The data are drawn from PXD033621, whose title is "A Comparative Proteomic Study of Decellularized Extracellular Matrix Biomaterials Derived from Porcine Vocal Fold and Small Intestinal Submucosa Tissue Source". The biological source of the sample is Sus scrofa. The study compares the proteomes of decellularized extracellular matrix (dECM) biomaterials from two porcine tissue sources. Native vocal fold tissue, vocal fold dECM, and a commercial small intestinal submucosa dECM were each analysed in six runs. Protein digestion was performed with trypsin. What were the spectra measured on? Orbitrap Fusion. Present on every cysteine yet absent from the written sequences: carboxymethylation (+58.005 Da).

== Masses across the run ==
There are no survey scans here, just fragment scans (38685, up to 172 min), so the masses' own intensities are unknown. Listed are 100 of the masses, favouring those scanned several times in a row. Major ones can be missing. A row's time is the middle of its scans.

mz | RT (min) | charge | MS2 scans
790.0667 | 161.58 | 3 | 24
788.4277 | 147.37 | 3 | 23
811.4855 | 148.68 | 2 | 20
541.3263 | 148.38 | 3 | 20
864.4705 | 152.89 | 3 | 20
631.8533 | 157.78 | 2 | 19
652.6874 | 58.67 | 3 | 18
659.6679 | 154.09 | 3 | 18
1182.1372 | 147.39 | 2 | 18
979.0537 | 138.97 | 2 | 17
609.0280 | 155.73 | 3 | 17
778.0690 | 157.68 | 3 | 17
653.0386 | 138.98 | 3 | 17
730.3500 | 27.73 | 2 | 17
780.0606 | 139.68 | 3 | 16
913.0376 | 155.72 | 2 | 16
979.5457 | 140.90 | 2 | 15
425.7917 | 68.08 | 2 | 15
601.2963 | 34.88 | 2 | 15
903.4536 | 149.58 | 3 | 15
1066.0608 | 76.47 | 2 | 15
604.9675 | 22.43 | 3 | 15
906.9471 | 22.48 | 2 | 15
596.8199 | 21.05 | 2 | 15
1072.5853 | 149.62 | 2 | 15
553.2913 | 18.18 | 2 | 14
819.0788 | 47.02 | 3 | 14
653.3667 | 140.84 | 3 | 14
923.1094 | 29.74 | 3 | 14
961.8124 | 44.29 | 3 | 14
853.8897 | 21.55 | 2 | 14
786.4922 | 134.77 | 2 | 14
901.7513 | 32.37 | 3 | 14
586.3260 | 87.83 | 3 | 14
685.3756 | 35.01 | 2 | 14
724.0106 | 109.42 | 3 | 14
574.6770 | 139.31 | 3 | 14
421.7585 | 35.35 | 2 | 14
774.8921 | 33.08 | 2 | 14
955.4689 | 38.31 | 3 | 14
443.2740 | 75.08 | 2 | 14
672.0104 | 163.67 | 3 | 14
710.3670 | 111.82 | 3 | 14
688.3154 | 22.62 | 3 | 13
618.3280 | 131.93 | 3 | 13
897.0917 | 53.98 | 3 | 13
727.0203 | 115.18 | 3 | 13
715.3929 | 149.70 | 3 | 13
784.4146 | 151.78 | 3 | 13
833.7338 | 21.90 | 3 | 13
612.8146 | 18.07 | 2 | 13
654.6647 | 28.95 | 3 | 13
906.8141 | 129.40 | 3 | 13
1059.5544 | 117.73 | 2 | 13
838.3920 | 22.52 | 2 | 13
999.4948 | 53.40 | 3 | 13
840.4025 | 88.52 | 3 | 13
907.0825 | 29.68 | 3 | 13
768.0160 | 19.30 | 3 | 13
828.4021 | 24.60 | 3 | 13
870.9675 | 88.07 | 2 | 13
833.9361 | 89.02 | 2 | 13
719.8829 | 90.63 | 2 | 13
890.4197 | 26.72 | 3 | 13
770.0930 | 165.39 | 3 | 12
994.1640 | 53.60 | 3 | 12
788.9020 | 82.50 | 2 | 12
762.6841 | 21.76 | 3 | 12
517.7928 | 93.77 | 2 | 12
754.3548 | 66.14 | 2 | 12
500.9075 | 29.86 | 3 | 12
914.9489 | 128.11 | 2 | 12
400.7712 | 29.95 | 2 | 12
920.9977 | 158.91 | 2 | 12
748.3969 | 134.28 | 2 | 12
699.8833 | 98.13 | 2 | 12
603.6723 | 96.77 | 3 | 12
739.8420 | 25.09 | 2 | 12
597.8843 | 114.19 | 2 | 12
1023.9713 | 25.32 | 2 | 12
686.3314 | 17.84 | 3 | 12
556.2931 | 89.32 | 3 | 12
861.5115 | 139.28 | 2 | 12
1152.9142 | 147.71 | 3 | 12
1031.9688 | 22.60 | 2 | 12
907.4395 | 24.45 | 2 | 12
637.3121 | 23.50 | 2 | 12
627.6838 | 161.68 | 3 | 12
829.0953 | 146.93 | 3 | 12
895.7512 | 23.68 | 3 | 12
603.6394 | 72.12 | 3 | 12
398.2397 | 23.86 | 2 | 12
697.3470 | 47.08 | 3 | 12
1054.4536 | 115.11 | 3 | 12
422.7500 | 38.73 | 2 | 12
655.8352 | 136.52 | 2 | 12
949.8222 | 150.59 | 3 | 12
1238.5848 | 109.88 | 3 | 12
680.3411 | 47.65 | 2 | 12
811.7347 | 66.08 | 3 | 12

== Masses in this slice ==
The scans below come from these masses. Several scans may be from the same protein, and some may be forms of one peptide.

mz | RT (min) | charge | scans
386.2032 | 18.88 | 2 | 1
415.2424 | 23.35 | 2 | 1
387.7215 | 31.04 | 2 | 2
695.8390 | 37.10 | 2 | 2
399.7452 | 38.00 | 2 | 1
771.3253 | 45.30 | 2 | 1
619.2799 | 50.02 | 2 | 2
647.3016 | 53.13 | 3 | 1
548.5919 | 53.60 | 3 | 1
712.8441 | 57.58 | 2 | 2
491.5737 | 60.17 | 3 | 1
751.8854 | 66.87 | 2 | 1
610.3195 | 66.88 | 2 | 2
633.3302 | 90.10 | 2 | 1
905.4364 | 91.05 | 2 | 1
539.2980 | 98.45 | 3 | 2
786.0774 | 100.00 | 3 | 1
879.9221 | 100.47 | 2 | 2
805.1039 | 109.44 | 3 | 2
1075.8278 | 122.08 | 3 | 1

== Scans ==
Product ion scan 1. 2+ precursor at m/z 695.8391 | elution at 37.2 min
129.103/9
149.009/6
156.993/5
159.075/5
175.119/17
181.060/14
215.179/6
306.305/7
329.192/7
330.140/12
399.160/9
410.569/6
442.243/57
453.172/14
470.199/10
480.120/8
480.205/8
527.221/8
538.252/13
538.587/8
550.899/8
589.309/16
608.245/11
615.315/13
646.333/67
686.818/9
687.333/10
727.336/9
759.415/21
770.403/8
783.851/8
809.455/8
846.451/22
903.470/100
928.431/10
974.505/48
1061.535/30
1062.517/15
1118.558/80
Candidates, best first: {"GSQGSAGSIGFP(ox)GPR": "75%"}
Source protein: Collagen alpha-6(IV) chain isoform 3 (A0A480QW40), if the peptide is right
Interpreted peaks:
159.075	internal-SA
175.119	y1
329.192	y3
330.140	b4
399.160	b5-H2O
442.243	y4
470.199	b6-H2O
527.221	b7-H2O
589.309	y5
646.333	y6
727.336	b9-H2O
759.415	y7
846.451	y8
903.470	y9
974.505	y10
1061.535	y11
1118.558	y12

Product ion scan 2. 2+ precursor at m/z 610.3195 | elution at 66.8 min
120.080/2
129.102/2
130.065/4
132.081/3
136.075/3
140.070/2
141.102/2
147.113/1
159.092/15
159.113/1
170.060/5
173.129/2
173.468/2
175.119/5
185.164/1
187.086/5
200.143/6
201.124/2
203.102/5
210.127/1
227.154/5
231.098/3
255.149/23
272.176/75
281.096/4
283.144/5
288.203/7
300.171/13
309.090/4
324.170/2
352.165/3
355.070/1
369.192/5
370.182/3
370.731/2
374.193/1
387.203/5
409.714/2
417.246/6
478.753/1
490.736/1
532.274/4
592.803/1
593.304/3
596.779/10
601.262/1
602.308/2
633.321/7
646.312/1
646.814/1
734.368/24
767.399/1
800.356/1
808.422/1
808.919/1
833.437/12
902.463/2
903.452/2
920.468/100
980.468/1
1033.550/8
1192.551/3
Candidates, best first: {"WISVTTDEIR": "99%"}
Source protein: Titin (A0A480SN35)
Interpreted peaks:
159.092	W immonium
173.129	internal-IS-CO
175.119	y1
201.124	internal-IS
203.102	internal-TT
272.176	a2
288.203	y2
300.171	b2
369.192	b3-H2O
387.203	b3
417.246	y3
532.274	y4
633.321	y5
734.368	y6
833.437	y7
902.463	y8-H2O
920.468	y8
1033.550	y9

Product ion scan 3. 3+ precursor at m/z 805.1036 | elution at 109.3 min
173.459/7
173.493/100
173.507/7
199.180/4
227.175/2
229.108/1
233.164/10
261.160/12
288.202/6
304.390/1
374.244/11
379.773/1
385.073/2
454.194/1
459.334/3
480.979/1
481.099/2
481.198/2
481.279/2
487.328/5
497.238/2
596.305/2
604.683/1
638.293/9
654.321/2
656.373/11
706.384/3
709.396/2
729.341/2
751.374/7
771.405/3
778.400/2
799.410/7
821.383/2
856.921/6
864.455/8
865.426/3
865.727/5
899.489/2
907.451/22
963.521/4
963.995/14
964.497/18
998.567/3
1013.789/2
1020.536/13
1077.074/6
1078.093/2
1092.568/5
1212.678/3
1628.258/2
Candidates, best first: {"FLILITDGEAQDVVKDPAEALR": "99%"}
Source protein: Collagen type VI alpha 6 chain (COL6A6, A0A4X1UYQ5)
Interpreted peaks:
233.164	a2
261.160	b2
288.202	y2
374.244	b3
459.334	a4
487.328	b4
656.373	y6
706.384	y13++
771.405	y7
799.410	y15++
856.921	y16++
899.489	y8
907.451	y17++
963.521	b18++
963.995	y18++
964.497	y18++ isotope
998.567	y9
1020.536	y19++
1077.074	y20++
1212.678	y11

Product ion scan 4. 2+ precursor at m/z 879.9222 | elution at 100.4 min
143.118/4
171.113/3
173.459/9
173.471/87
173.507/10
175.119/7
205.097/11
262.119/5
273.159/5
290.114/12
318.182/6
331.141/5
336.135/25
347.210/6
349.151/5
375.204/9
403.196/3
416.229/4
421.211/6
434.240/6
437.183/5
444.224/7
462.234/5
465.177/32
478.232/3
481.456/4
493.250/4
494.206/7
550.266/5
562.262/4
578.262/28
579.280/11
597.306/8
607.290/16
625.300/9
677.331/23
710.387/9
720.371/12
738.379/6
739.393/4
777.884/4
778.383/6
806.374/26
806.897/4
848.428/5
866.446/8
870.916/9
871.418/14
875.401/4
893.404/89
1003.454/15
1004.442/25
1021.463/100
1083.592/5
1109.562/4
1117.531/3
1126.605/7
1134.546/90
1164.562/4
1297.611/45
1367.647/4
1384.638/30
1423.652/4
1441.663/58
Candidates, best first: {"FGIGSYLQSEVIECR": "99%"}
Source protein: Titin (A0A480SN35)
Interpreted peaks:
143.118	internal-GI-CO
171.113	internal-GI
175.119	y1
205.097	b2
318.182	b3
336.135	y2
347.210	a4
375.204	b4
421.211	internal-IGSY
434.240	a5
444.224	b5-H2O
462.234	b5
465.177	y3
578.262	y4
597.306	a6
607.290	b6-H2O
625.300	b6
677.331	y5
710.387	a7
720.371	b7-H2O
738.379	b7
777.884	y13++
778.383	y13++ isotope
806.374	y6
848.428	b8-H2O
866.446	b8
870.916	p-H2O++
871.418	p-NH3++
875.401	y7-H2O
893.404	y7
1003.454	y8-H2O
1004.442	y8-NH3
1021.463	y8
1117.531	y9-NH3
1134.546	y9
1164.562	b11-NH3
1297.611	y10
1384.638	y11
1423.652	y12-H2O
1441.663	y12

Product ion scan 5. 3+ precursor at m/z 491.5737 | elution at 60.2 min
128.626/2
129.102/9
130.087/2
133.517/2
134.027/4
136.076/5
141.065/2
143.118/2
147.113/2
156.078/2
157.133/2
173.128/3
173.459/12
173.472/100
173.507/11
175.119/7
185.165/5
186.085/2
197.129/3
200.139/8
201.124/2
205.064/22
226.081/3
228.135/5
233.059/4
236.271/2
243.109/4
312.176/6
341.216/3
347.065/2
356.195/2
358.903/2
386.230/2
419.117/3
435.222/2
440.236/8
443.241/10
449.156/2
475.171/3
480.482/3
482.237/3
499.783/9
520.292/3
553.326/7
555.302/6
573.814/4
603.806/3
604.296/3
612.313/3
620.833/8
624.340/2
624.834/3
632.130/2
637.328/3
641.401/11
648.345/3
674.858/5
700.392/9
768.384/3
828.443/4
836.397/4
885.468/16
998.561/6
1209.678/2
Candidates, best first: {"ACNQLGQFLQHR": "99%"}
Source protein: AP-2 complex subunit alpha (A0A8D1FZE0)
Interpreted peaks:
175.119	y1
205.064	a2
233.059	b2
312.176	y2
356.195	internal-NQL
440.236	y3
443.241	y7++
499.783	y8++
553.326	y4
555.302	y9-NH3++
612.313	y10-NH3++
620.833	y10++
700.392	y5
828.443	y6
885.468	y7
998.561	y8

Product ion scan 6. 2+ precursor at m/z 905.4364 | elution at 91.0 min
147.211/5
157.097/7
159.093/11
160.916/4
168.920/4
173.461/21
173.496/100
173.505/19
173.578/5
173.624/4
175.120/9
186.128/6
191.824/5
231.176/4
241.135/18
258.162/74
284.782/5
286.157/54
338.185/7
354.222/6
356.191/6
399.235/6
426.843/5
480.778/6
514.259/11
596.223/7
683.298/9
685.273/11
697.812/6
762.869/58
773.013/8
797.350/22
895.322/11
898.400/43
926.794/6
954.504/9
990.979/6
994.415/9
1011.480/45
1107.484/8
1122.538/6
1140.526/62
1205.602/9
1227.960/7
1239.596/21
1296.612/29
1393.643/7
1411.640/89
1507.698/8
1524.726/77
Candidates, best first: {"WVLN(deam)GVELTNSEEYR": "99%"}
Source protein: Titin (A0A480SN35)
Interpreted peaks:
157.097	internal-GV
159.093	W immonium
175.120	y1
258.162	a2
286.157	b2
338.185	y2
399.235	b3
683.298	y5
697.812	y12-NH3++
762.869	y13++
797.350	y6
898.400	y7
1011.480	y8
1140.526	y9
1239.596	y10
1296.612	y11
1393.643	y12-H2O
1411.640	y12
1507.698	y13-NH3
1524.726	y13

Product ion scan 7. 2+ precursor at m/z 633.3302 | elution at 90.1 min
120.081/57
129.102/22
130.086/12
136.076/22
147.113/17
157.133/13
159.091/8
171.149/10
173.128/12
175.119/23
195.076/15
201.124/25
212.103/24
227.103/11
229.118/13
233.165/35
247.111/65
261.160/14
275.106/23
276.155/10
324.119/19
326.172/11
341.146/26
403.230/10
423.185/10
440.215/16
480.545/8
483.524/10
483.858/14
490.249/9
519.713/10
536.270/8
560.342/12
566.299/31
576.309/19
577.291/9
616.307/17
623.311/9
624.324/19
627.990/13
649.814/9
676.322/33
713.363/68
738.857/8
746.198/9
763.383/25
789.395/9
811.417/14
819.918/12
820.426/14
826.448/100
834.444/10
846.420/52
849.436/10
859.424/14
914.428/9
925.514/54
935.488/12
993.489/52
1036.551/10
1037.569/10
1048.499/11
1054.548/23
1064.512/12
Candidates, best first: {"NPEVLFYLDR": "99%"}
Source protein: Collagen type VI alpha 6 chain (COL6A6, A0A4X1UYQ5)
Interpreted peaks:
120.081	F immonium
136.076	Y immonium
175.119	y1
195.076	b2-NH3
201.124	internal-EV-CO
212.103	b2
227.103	internal-PE
229.118	internal-EV
233.165	internal-LF-CO
261.160	internal-LF
324.119	b3-NH3
326.172	internal-PEV
341.146	b3
403.230	y3
423.185	b4-NH3
440.215	b4
536.270	b5-NH3
566.299	y4
576.309	y9++
624.324	p-H2O++
713.363	y5
826.448	y6
925.514	y7
1036.551	y8-H2O
1054.548	y8
Probably co-isolated: CLFGLGEVDEK (2+), giving y1 147.113, b2 275.106, y2 276.155, y4 490.249, y7 789.395, y8 846.420, y9 993.489

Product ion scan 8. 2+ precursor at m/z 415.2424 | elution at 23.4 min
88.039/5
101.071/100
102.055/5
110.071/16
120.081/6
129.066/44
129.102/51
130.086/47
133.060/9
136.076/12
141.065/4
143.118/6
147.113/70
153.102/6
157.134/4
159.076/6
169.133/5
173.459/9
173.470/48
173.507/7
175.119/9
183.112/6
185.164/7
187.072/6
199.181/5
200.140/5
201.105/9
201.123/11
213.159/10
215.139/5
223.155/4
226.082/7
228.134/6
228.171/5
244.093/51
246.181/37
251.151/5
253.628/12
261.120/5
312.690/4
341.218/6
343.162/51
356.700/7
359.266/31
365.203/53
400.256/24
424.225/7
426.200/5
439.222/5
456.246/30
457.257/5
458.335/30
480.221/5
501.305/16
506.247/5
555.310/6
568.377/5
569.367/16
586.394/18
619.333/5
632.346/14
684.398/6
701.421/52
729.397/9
Candidates, best first: {"GADQVLVK": "99%"}
Source protein: Titin (A0A480SN35)
Interpreted peaks:
88.039	D immonium
101.071	a2
129.066	b2
129.102	y1-H2O
130.086	y1-NH3
147.113	y1
159.076	internal-AD-CO
185.164	internal-VL-CO
187.072	internal-AD
200.140	internal-QV-CO
213.159	internal-VL
226.082	b3-H2O
228.134	internal-QV
228.171	y2-H2O
244.093	b3
246.181	y2
341.218	internal-QVL
343.162	internal-DQV
359.266	y3
456.246	internal-DQVL
458.335	y4
569.367	y5-NH3
586.394	y5
684.398	y6-NH3
701.421	y6

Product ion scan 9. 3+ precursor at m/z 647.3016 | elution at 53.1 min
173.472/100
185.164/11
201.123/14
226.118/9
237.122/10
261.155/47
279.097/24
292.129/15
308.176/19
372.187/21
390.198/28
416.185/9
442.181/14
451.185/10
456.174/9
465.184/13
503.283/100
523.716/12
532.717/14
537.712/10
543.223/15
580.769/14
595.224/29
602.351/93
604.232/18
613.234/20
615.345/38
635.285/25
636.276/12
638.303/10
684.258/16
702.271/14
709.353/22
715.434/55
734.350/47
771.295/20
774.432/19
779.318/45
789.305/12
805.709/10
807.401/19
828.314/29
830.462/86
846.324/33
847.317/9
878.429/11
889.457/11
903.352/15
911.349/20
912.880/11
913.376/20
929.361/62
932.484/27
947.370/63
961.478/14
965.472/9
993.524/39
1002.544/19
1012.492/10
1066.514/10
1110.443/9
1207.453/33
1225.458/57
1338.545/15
Candidates, best first: {"EADRDDSGTYDLVLENK": "99%"}
Source protein: Titin (A0A480SN35)
Interpreted peaks:
261.155	y2
279.097	internal-YD
372.187	y3-H2O
390.198	y3
465.184	b9-H2O++
503.283	y4
602.351	y5
604.232	b11-H2O++
613.234	b11++
684.258	b6-H2O
702.271	b6
715.434	y6
771.295	b7-H2O
789.305	b7
828.314	b8-H2O
830.462	y7
846.324	b8
929.361	b9-H2O
947.370	b9
993.524	y8
1110.443	b10
1207.453	b11-H2O
1225.458	b11
1338.545	b12

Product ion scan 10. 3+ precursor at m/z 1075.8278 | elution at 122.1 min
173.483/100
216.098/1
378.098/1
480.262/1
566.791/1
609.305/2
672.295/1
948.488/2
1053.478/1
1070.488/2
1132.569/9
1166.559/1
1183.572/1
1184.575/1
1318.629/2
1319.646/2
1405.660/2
Candidates, best first: {"SQNVNEGQNVLFSCEISGEPSPEIEWFK": "90%"}
Source protein: Titin (A0A480SN35)
Interpreted peaks:
216.098	b2
378.098	internal-SCE
480.262	y3
566.791	y9++
609.305	y4
672.295	b6
948.488	y7
1070.488	b10
1132.569	y9
1166.559	b11-NH3
1183.572	b11
1184.575	b11 isotope
1318.629	y11
1405.660	y12

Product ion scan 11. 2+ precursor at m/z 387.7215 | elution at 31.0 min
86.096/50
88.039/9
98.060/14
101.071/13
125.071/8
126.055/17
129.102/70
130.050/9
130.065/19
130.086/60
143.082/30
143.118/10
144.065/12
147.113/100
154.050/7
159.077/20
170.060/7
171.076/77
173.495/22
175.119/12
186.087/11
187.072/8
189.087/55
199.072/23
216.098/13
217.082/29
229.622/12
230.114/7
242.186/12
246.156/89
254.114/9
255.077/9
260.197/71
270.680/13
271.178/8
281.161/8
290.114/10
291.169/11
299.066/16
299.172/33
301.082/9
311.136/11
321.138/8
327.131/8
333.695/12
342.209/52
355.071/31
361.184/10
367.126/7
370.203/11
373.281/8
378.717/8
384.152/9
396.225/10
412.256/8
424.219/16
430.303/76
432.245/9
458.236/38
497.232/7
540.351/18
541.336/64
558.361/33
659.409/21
Candidates, best first: {"(fo)-TSQGIIK": "65%", "TS(fo)QGIIK": "15%", "T(fo)SQGIIK": "10%"}
Positional isomers that this scan does not fully resolve.
Source protein: Titin (A0A480SN35)
Interpreted peaks for the leading candidate:
86.096	L/I immonium
101.071	Q immonium
129.102	y1-H2O
130.050	b1
130.086	y1-NH3
147.113	y1
186.087	internal-QG
189.087	a2
199.072	b2-H2O
216.098	internal-SQ
217.082	b2
242.186	y2-H2O
260.197	y2
299.172	internal-QGI
327.131	b3-H2O
373.281	y3
378.717	p-H2O++
384.152	b4-H2O
412.256	internal-QGII
430.303	y4
497.232	b5-H2O
541.336	y5-NH3
558.361	y5

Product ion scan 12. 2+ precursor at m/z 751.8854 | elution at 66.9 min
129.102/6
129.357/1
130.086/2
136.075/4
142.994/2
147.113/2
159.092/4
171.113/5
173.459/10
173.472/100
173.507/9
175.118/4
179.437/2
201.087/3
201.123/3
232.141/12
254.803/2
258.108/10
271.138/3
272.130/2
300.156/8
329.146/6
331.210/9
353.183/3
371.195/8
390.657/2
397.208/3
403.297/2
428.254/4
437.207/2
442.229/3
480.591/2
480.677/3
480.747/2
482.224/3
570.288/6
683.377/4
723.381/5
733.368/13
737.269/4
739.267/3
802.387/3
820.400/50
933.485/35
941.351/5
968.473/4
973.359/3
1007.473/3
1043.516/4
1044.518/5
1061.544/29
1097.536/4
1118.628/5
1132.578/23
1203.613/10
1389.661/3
Candidates, best first: {"LGEAAQLSCQIVGR": "99%"}
Source protein: Titin (A0A480SN35)
Interpreted peaks:
171.113	b2
175.118	y1
201.087	internal-EA
201.123	internal-LS
232.141	y2
258.108	internal-GEA
271.138	internal-AAQ
300.156	b3
329.146	internal-GEAA
331.210	y3
353.183	b4-H2O
371.195	b4
442.229	b5
570.288	b6
683.377	b7
733.368	y6
802.387	y7-H2O
820.400	y7
933.485	y8
1044.518	y9-NH3
1061.544	y9
1132.578	y10
1203.613	y11

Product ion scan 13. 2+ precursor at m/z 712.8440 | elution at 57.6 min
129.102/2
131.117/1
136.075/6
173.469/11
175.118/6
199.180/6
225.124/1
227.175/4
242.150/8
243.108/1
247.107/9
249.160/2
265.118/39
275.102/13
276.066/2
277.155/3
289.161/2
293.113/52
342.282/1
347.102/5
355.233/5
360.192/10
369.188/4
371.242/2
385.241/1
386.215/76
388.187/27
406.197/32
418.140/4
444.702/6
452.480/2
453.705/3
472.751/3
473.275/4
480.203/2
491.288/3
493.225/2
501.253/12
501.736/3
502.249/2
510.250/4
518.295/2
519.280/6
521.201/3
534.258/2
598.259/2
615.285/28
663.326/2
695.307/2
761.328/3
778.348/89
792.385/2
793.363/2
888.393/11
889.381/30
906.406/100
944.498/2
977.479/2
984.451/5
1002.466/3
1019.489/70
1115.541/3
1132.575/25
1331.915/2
Candidates, best first: {"EYLLQYNDPNR": "99%"}
Source protein: NADH dehydrogenase [ubiquinone] 1 beta subcomplex subunit 4 (NDUFB4, A0A8D1I4J9)
Interpreted peaks:
136.075	Y immonium
175.118	y1
199.180	internal-LL-CO
227.175	internal-LL
242.150	internal-LQ
249.160	internal-YL-CO
265.118	a2
275.102	b2-H2O
277.155	internal-YL
289.161	y2
293.113	b2
355.233	internal-LLQ
369.188	y3-NH3
386.215	y3
388.187	b3-H2O
406.197	b3
444.702	y7-H2O++
453.705	y7++
491.288	a4
501.736	y8-NH3++
510.250	y8++
518.295	internal-YLLQ
519.280	b4
521.201	internal-QYND
598.259	y5-NH3
615.285	y5
761.328	y6-NH3
778.348	y6
792.385	b6-H2O
888.393	y7-H2O
889.381	y7-NH3
906.406	y7
1002.466	y8-NH3
1019.489	y8
1115.541	y9-NH3
1132.575	y9

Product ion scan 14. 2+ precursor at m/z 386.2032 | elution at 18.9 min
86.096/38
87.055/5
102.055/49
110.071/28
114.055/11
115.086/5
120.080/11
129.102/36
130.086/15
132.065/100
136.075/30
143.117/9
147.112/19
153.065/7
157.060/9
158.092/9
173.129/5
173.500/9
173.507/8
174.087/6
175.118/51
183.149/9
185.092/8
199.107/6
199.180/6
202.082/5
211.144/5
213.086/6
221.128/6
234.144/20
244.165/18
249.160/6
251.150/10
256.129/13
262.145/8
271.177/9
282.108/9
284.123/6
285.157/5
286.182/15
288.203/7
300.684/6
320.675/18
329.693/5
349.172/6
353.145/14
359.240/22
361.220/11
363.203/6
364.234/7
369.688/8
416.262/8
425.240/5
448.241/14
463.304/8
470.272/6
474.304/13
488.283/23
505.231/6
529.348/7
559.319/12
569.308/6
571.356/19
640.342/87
Candidates, best first: {"DPAEALR": "98%"}
Source protein: Collagen type VI alpha 6 chain (COL6A6, A0A4X1UYQ5)
Interpreted peaks:
86.096	L/I immonium
102.055	E immonium
158.092	y1-NH3
175.118	y1
185.092	a2
213.086	b2
256.129	a3
271.177	y2-NH3
284.123	b3
288.203	y2
359.240	y3
470.272	y4-H2O
488.283	y4
559.319	y5

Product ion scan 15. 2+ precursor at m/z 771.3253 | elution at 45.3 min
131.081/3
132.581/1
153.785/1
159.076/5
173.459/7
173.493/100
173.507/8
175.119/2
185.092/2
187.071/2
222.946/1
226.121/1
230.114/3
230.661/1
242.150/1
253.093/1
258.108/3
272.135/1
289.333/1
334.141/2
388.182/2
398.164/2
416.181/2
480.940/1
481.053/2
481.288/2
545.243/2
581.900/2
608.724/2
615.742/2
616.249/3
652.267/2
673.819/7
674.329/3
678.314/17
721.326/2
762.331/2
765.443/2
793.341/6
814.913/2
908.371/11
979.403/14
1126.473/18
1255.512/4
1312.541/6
Candidates, best first: {"SAAGEFADDPCSSVK": "99%"}
Source protein: Catenin alpha-1 (CTNNA1, A0A8D0SRV0)
Interpreted peaks:
131.081	a2
159.076	b2
230.114	b3
258.108	internal-AGE
334.141	internal-GEF
388.182	a5
398.164	b5-H2O
416.181	b5
545.243	b6-H2O
678.314	y6
762.331	p-H2O++
793.341	y7
908.371	y8
979.403	y9
1126.473	y10
1255.512	y11
1312.541	y12

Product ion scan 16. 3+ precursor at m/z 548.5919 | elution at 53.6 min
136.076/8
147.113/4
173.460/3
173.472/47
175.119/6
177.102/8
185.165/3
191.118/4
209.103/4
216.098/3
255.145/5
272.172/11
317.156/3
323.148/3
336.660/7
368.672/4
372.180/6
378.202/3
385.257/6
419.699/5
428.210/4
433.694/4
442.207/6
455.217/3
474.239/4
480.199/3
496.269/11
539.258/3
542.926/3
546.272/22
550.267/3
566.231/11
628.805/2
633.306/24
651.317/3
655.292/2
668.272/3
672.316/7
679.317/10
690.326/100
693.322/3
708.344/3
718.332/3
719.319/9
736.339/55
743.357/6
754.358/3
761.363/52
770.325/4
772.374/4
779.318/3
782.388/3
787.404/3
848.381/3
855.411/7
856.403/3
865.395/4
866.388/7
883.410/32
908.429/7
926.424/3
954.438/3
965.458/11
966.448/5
Candidates, best first: {"AHNQDLGFAGSCLPR": "99%"}
Source protein: Collagen alpha-6(IV) chain isoform 3 (A0A480QW40)
Interpreted peaks:
175.119	y1
209.103	b2
216.098	internal-AGS
255.145	y2-NH3
272.172	y2
317.156	y5++
323.148	b3
336.660	y6-H2O++
368.672	b7++
372.180	y7-H2O++
385.257	y3
433.694	b8-NH3++
442.207	b8++
542.926	p-NH3+++
546.272	y4
566.231	b5
633.306	y5
672.316	y6-H2O
679.317	b6
690.326	y6
708.344	a7
718.332	y13++
719.319	b7-NH3
736.339	b7
743.357	y7-H2O
761.363	y7
855.411	a8
865.395	b8-H2O
866.388	b8-NH3
883.410	b8
908.429	y8
954.438	b9
965.458	y9

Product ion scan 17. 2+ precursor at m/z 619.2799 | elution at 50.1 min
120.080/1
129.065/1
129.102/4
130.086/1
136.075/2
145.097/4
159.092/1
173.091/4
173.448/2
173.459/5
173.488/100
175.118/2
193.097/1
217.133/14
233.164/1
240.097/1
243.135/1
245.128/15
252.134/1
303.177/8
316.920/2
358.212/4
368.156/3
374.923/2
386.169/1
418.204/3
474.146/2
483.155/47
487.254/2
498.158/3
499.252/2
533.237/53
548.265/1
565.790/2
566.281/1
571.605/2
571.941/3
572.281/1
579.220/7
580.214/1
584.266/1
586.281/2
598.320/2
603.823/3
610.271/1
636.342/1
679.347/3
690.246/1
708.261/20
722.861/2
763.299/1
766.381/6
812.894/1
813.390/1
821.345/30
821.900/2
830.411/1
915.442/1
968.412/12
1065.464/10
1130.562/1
Candidates, best first: {"ATPFIECS(fo)GAR": "90%"}
Source protein: Collagen alpha-6(IV) chain isoform 3 (A0A480QW40)
Interpreted peaks:
120.080	F immonium
145.097	a2
173.091	b2
175.118	y1
252.134	b3-H2O
303.177	y3
358.212	internal-PFI
418.204	y4
487.254	internal-PFIE
533.237	y9++
579.220	y5
610.271	p-H2O++
690.246	y6-H2O
708.261	y6
763.299	internal-PFIECS(fo)
821.345	y7
968.412	y8
1065.464	y9

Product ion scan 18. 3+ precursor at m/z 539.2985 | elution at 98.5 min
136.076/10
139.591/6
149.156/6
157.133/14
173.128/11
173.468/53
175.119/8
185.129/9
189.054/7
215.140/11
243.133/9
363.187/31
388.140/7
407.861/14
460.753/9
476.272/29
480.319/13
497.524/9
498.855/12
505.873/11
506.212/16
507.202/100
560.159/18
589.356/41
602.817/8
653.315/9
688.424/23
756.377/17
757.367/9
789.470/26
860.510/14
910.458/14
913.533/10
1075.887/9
Candidates, best first: {"LALEEEAATVLISEK": "99%"}
Source protein: Titin (A0A480SN35)
Interpreted peaks:
157.133	a2
185.129	b2
363.187	y3
476.272	y4
589.356	y5
688.424	y6
756.377	b7
789.470	y7
860.510	y8
910.458	b9-H2O
913.533	y9-H2O

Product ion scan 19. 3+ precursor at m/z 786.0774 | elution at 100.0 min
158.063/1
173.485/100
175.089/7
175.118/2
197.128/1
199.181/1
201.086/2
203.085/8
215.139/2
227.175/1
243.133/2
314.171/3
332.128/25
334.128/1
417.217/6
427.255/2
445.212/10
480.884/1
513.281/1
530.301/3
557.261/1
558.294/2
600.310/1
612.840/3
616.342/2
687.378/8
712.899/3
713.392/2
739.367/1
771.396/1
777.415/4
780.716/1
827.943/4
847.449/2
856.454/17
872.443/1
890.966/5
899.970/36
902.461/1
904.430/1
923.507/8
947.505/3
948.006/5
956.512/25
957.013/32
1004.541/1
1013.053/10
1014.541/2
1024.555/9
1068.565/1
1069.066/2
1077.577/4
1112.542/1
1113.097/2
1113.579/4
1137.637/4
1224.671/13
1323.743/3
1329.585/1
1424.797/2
Candidates, best first: {"MAEILSGTETVSLTHVAQEALR": "99%"}
Source protein: Titin (A0A480SN35)
Interpreted peaks:
175.089	a2
175.118	y1
197.128	internal-LT-H2O
199.181	internal-IL-CO
201.086	internal-AE
203.085	b2
215.139	internal-LT
227.175	internal-IL
243.133	internal-EI
314.171	internal-AEI
332.128	b3
417.217	a4
427.255	internal-AEIL
445.212	b4
530.301	a5
558.294	b5
612.840	y11++
616.342	y5
687.378	y6
712.899	y13++
777.415	y14++
827.943	y15++
847.449	y16-H2O++
856.454	y16++
890.966	y17-H2O++
899.970	y17++
923.507	y8
947.505	y18-H2O++
948.006	y18-NH3++
956.512	y18++
957.013	y18++ isotope
1004.541	y19-NH3++
1013.053	y19++
1024.555	y9
1068.565	y20-H2O++
1069.066	y20-NH3++
1077.577	y20++
1113.097	y21++
1137.637	y10
1224.671	y11
1323.743	y12
1424.797	y13

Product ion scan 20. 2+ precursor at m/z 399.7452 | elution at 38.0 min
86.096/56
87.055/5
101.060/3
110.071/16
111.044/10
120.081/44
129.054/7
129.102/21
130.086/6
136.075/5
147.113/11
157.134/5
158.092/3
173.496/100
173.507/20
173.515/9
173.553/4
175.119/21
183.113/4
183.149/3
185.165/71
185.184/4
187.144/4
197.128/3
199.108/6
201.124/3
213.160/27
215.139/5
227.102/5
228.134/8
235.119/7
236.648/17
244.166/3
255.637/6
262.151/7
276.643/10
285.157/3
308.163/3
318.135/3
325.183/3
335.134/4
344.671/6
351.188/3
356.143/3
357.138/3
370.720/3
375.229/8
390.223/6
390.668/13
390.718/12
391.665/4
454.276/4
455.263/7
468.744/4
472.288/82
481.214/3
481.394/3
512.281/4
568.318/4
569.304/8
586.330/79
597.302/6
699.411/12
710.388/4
Candidates, best first: {"VLNPLSR": "99%"}
Source protein: Collagen type VI alpha 6 chain (COL6A6, A0A4X1UYQ5)
Interpreted peaks:
86.096	L/I immonium
87.055	N immonium
158.092	y1-NH3
175.119	y1
183.113	internal-LS-H2O
185.165	a2
201.124	internal-LS
213.160	b2
228.134	y4-NH3++
236.648	y4++
262.151	y2
285.157	y5-NH3++
454.276	y4-H2O
455.263	y4-NH3
472.288	y4
568.318	y5-H2O
569.304	y5-NH3
586.330	y5
699.411	y6

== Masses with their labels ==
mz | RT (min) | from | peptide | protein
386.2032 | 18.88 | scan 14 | DPAEALR | COL6A6
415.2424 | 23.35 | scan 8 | GADQVLVK | Titin (A0A480SN35)
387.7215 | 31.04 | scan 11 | (fo)-TSQGIIK (site uncertain) | Titin (A0A480SN35)
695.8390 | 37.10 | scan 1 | GSQGSAGSIGFP(ox)GPR (uncertain) | Collagen alpha-6(IV) chain isoform 3 (A0A480QW40), if the peptide is right
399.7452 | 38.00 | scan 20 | VLNPLSR | COL6A6
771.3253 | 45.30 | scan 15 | SAAGEFADDPCSSVK | CTNNA1
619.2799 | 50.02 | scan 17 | ATPFIECS(fo)GAR | Collagen alpha-6(IV) chain isoform 3 (A0A480QW40)
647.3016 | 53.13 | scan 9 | EADRDDSGTYDLVLENK | Titin (A0A480SN35)
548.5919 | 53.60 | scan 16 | AHNQDLGFAGSCLPR | Collagen alpha-6(IV) chain isoform 3 (A0A480QW40)
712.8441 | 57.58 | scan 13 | EYLLQYNDPNR | NDUFB4
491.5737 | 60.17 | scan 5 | ACNQLGQFLQHR | AP-2 complex subunit alpha (A0A8D1FZE0)
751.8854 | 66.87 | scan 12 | LGEAAQLSCQIVGR | Titin (A0A480SN35)
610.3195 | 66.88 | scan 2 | WISVTTDEIR | Titin (A0A480SN35)
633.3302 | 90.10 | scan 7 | NPEVLFYLDR | COL6A6
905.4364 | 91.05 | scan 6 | WVLN(deam)GVELTNSEEYR | Titin (A0A480SN35)
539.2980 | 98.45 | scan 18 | LALEEEAATVLISEK | Titin (A0A480SN35)
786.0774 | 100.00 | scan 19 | MAEILSGTETVSLTHVAQEALR | Titin (A0A480SN35)
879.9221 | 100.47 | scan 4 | FGIGSYLQSEVIECR | Titin (A0A480SN35)
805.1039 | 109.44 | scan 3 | FLILITDGEAQDVVKDPAEALR | COL6A6
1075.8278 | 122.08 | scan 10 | SQNVNEGQNVLFSCEISGEPSPEIEWFK | Titin (A0A480SN35)

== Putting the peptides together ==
- Scans 2, 4, 6, 8, 9, 10, 11, 12, 18 and 19: 10 peptides of Titin (A0A480SN35). These scans cover residues 24687-24701, 24971-24987, 25321-25334, 25646-25655, 26061-26068, 26690-26711, 27783-27797, 27860-27874, 27903-27909 and 27932-27959 of its 28113 residues.
- Scans 3, 7, 14 and 20: 4 peptides of Collagen type VI alpha 6 chain (COL6A6, A0A4X1UYQ5). These scans cover residues 277-283, 723-744 and 854-863 of its 2268 residues.
- Scans 16 and 17: 2 peptides of Collagen alpha-6(IV) chain isoform 3 (A0A480QW40). These scans cover residues 1519-1533 and 1645-1655 of its 1706 residues. Scan 1 may belong here too.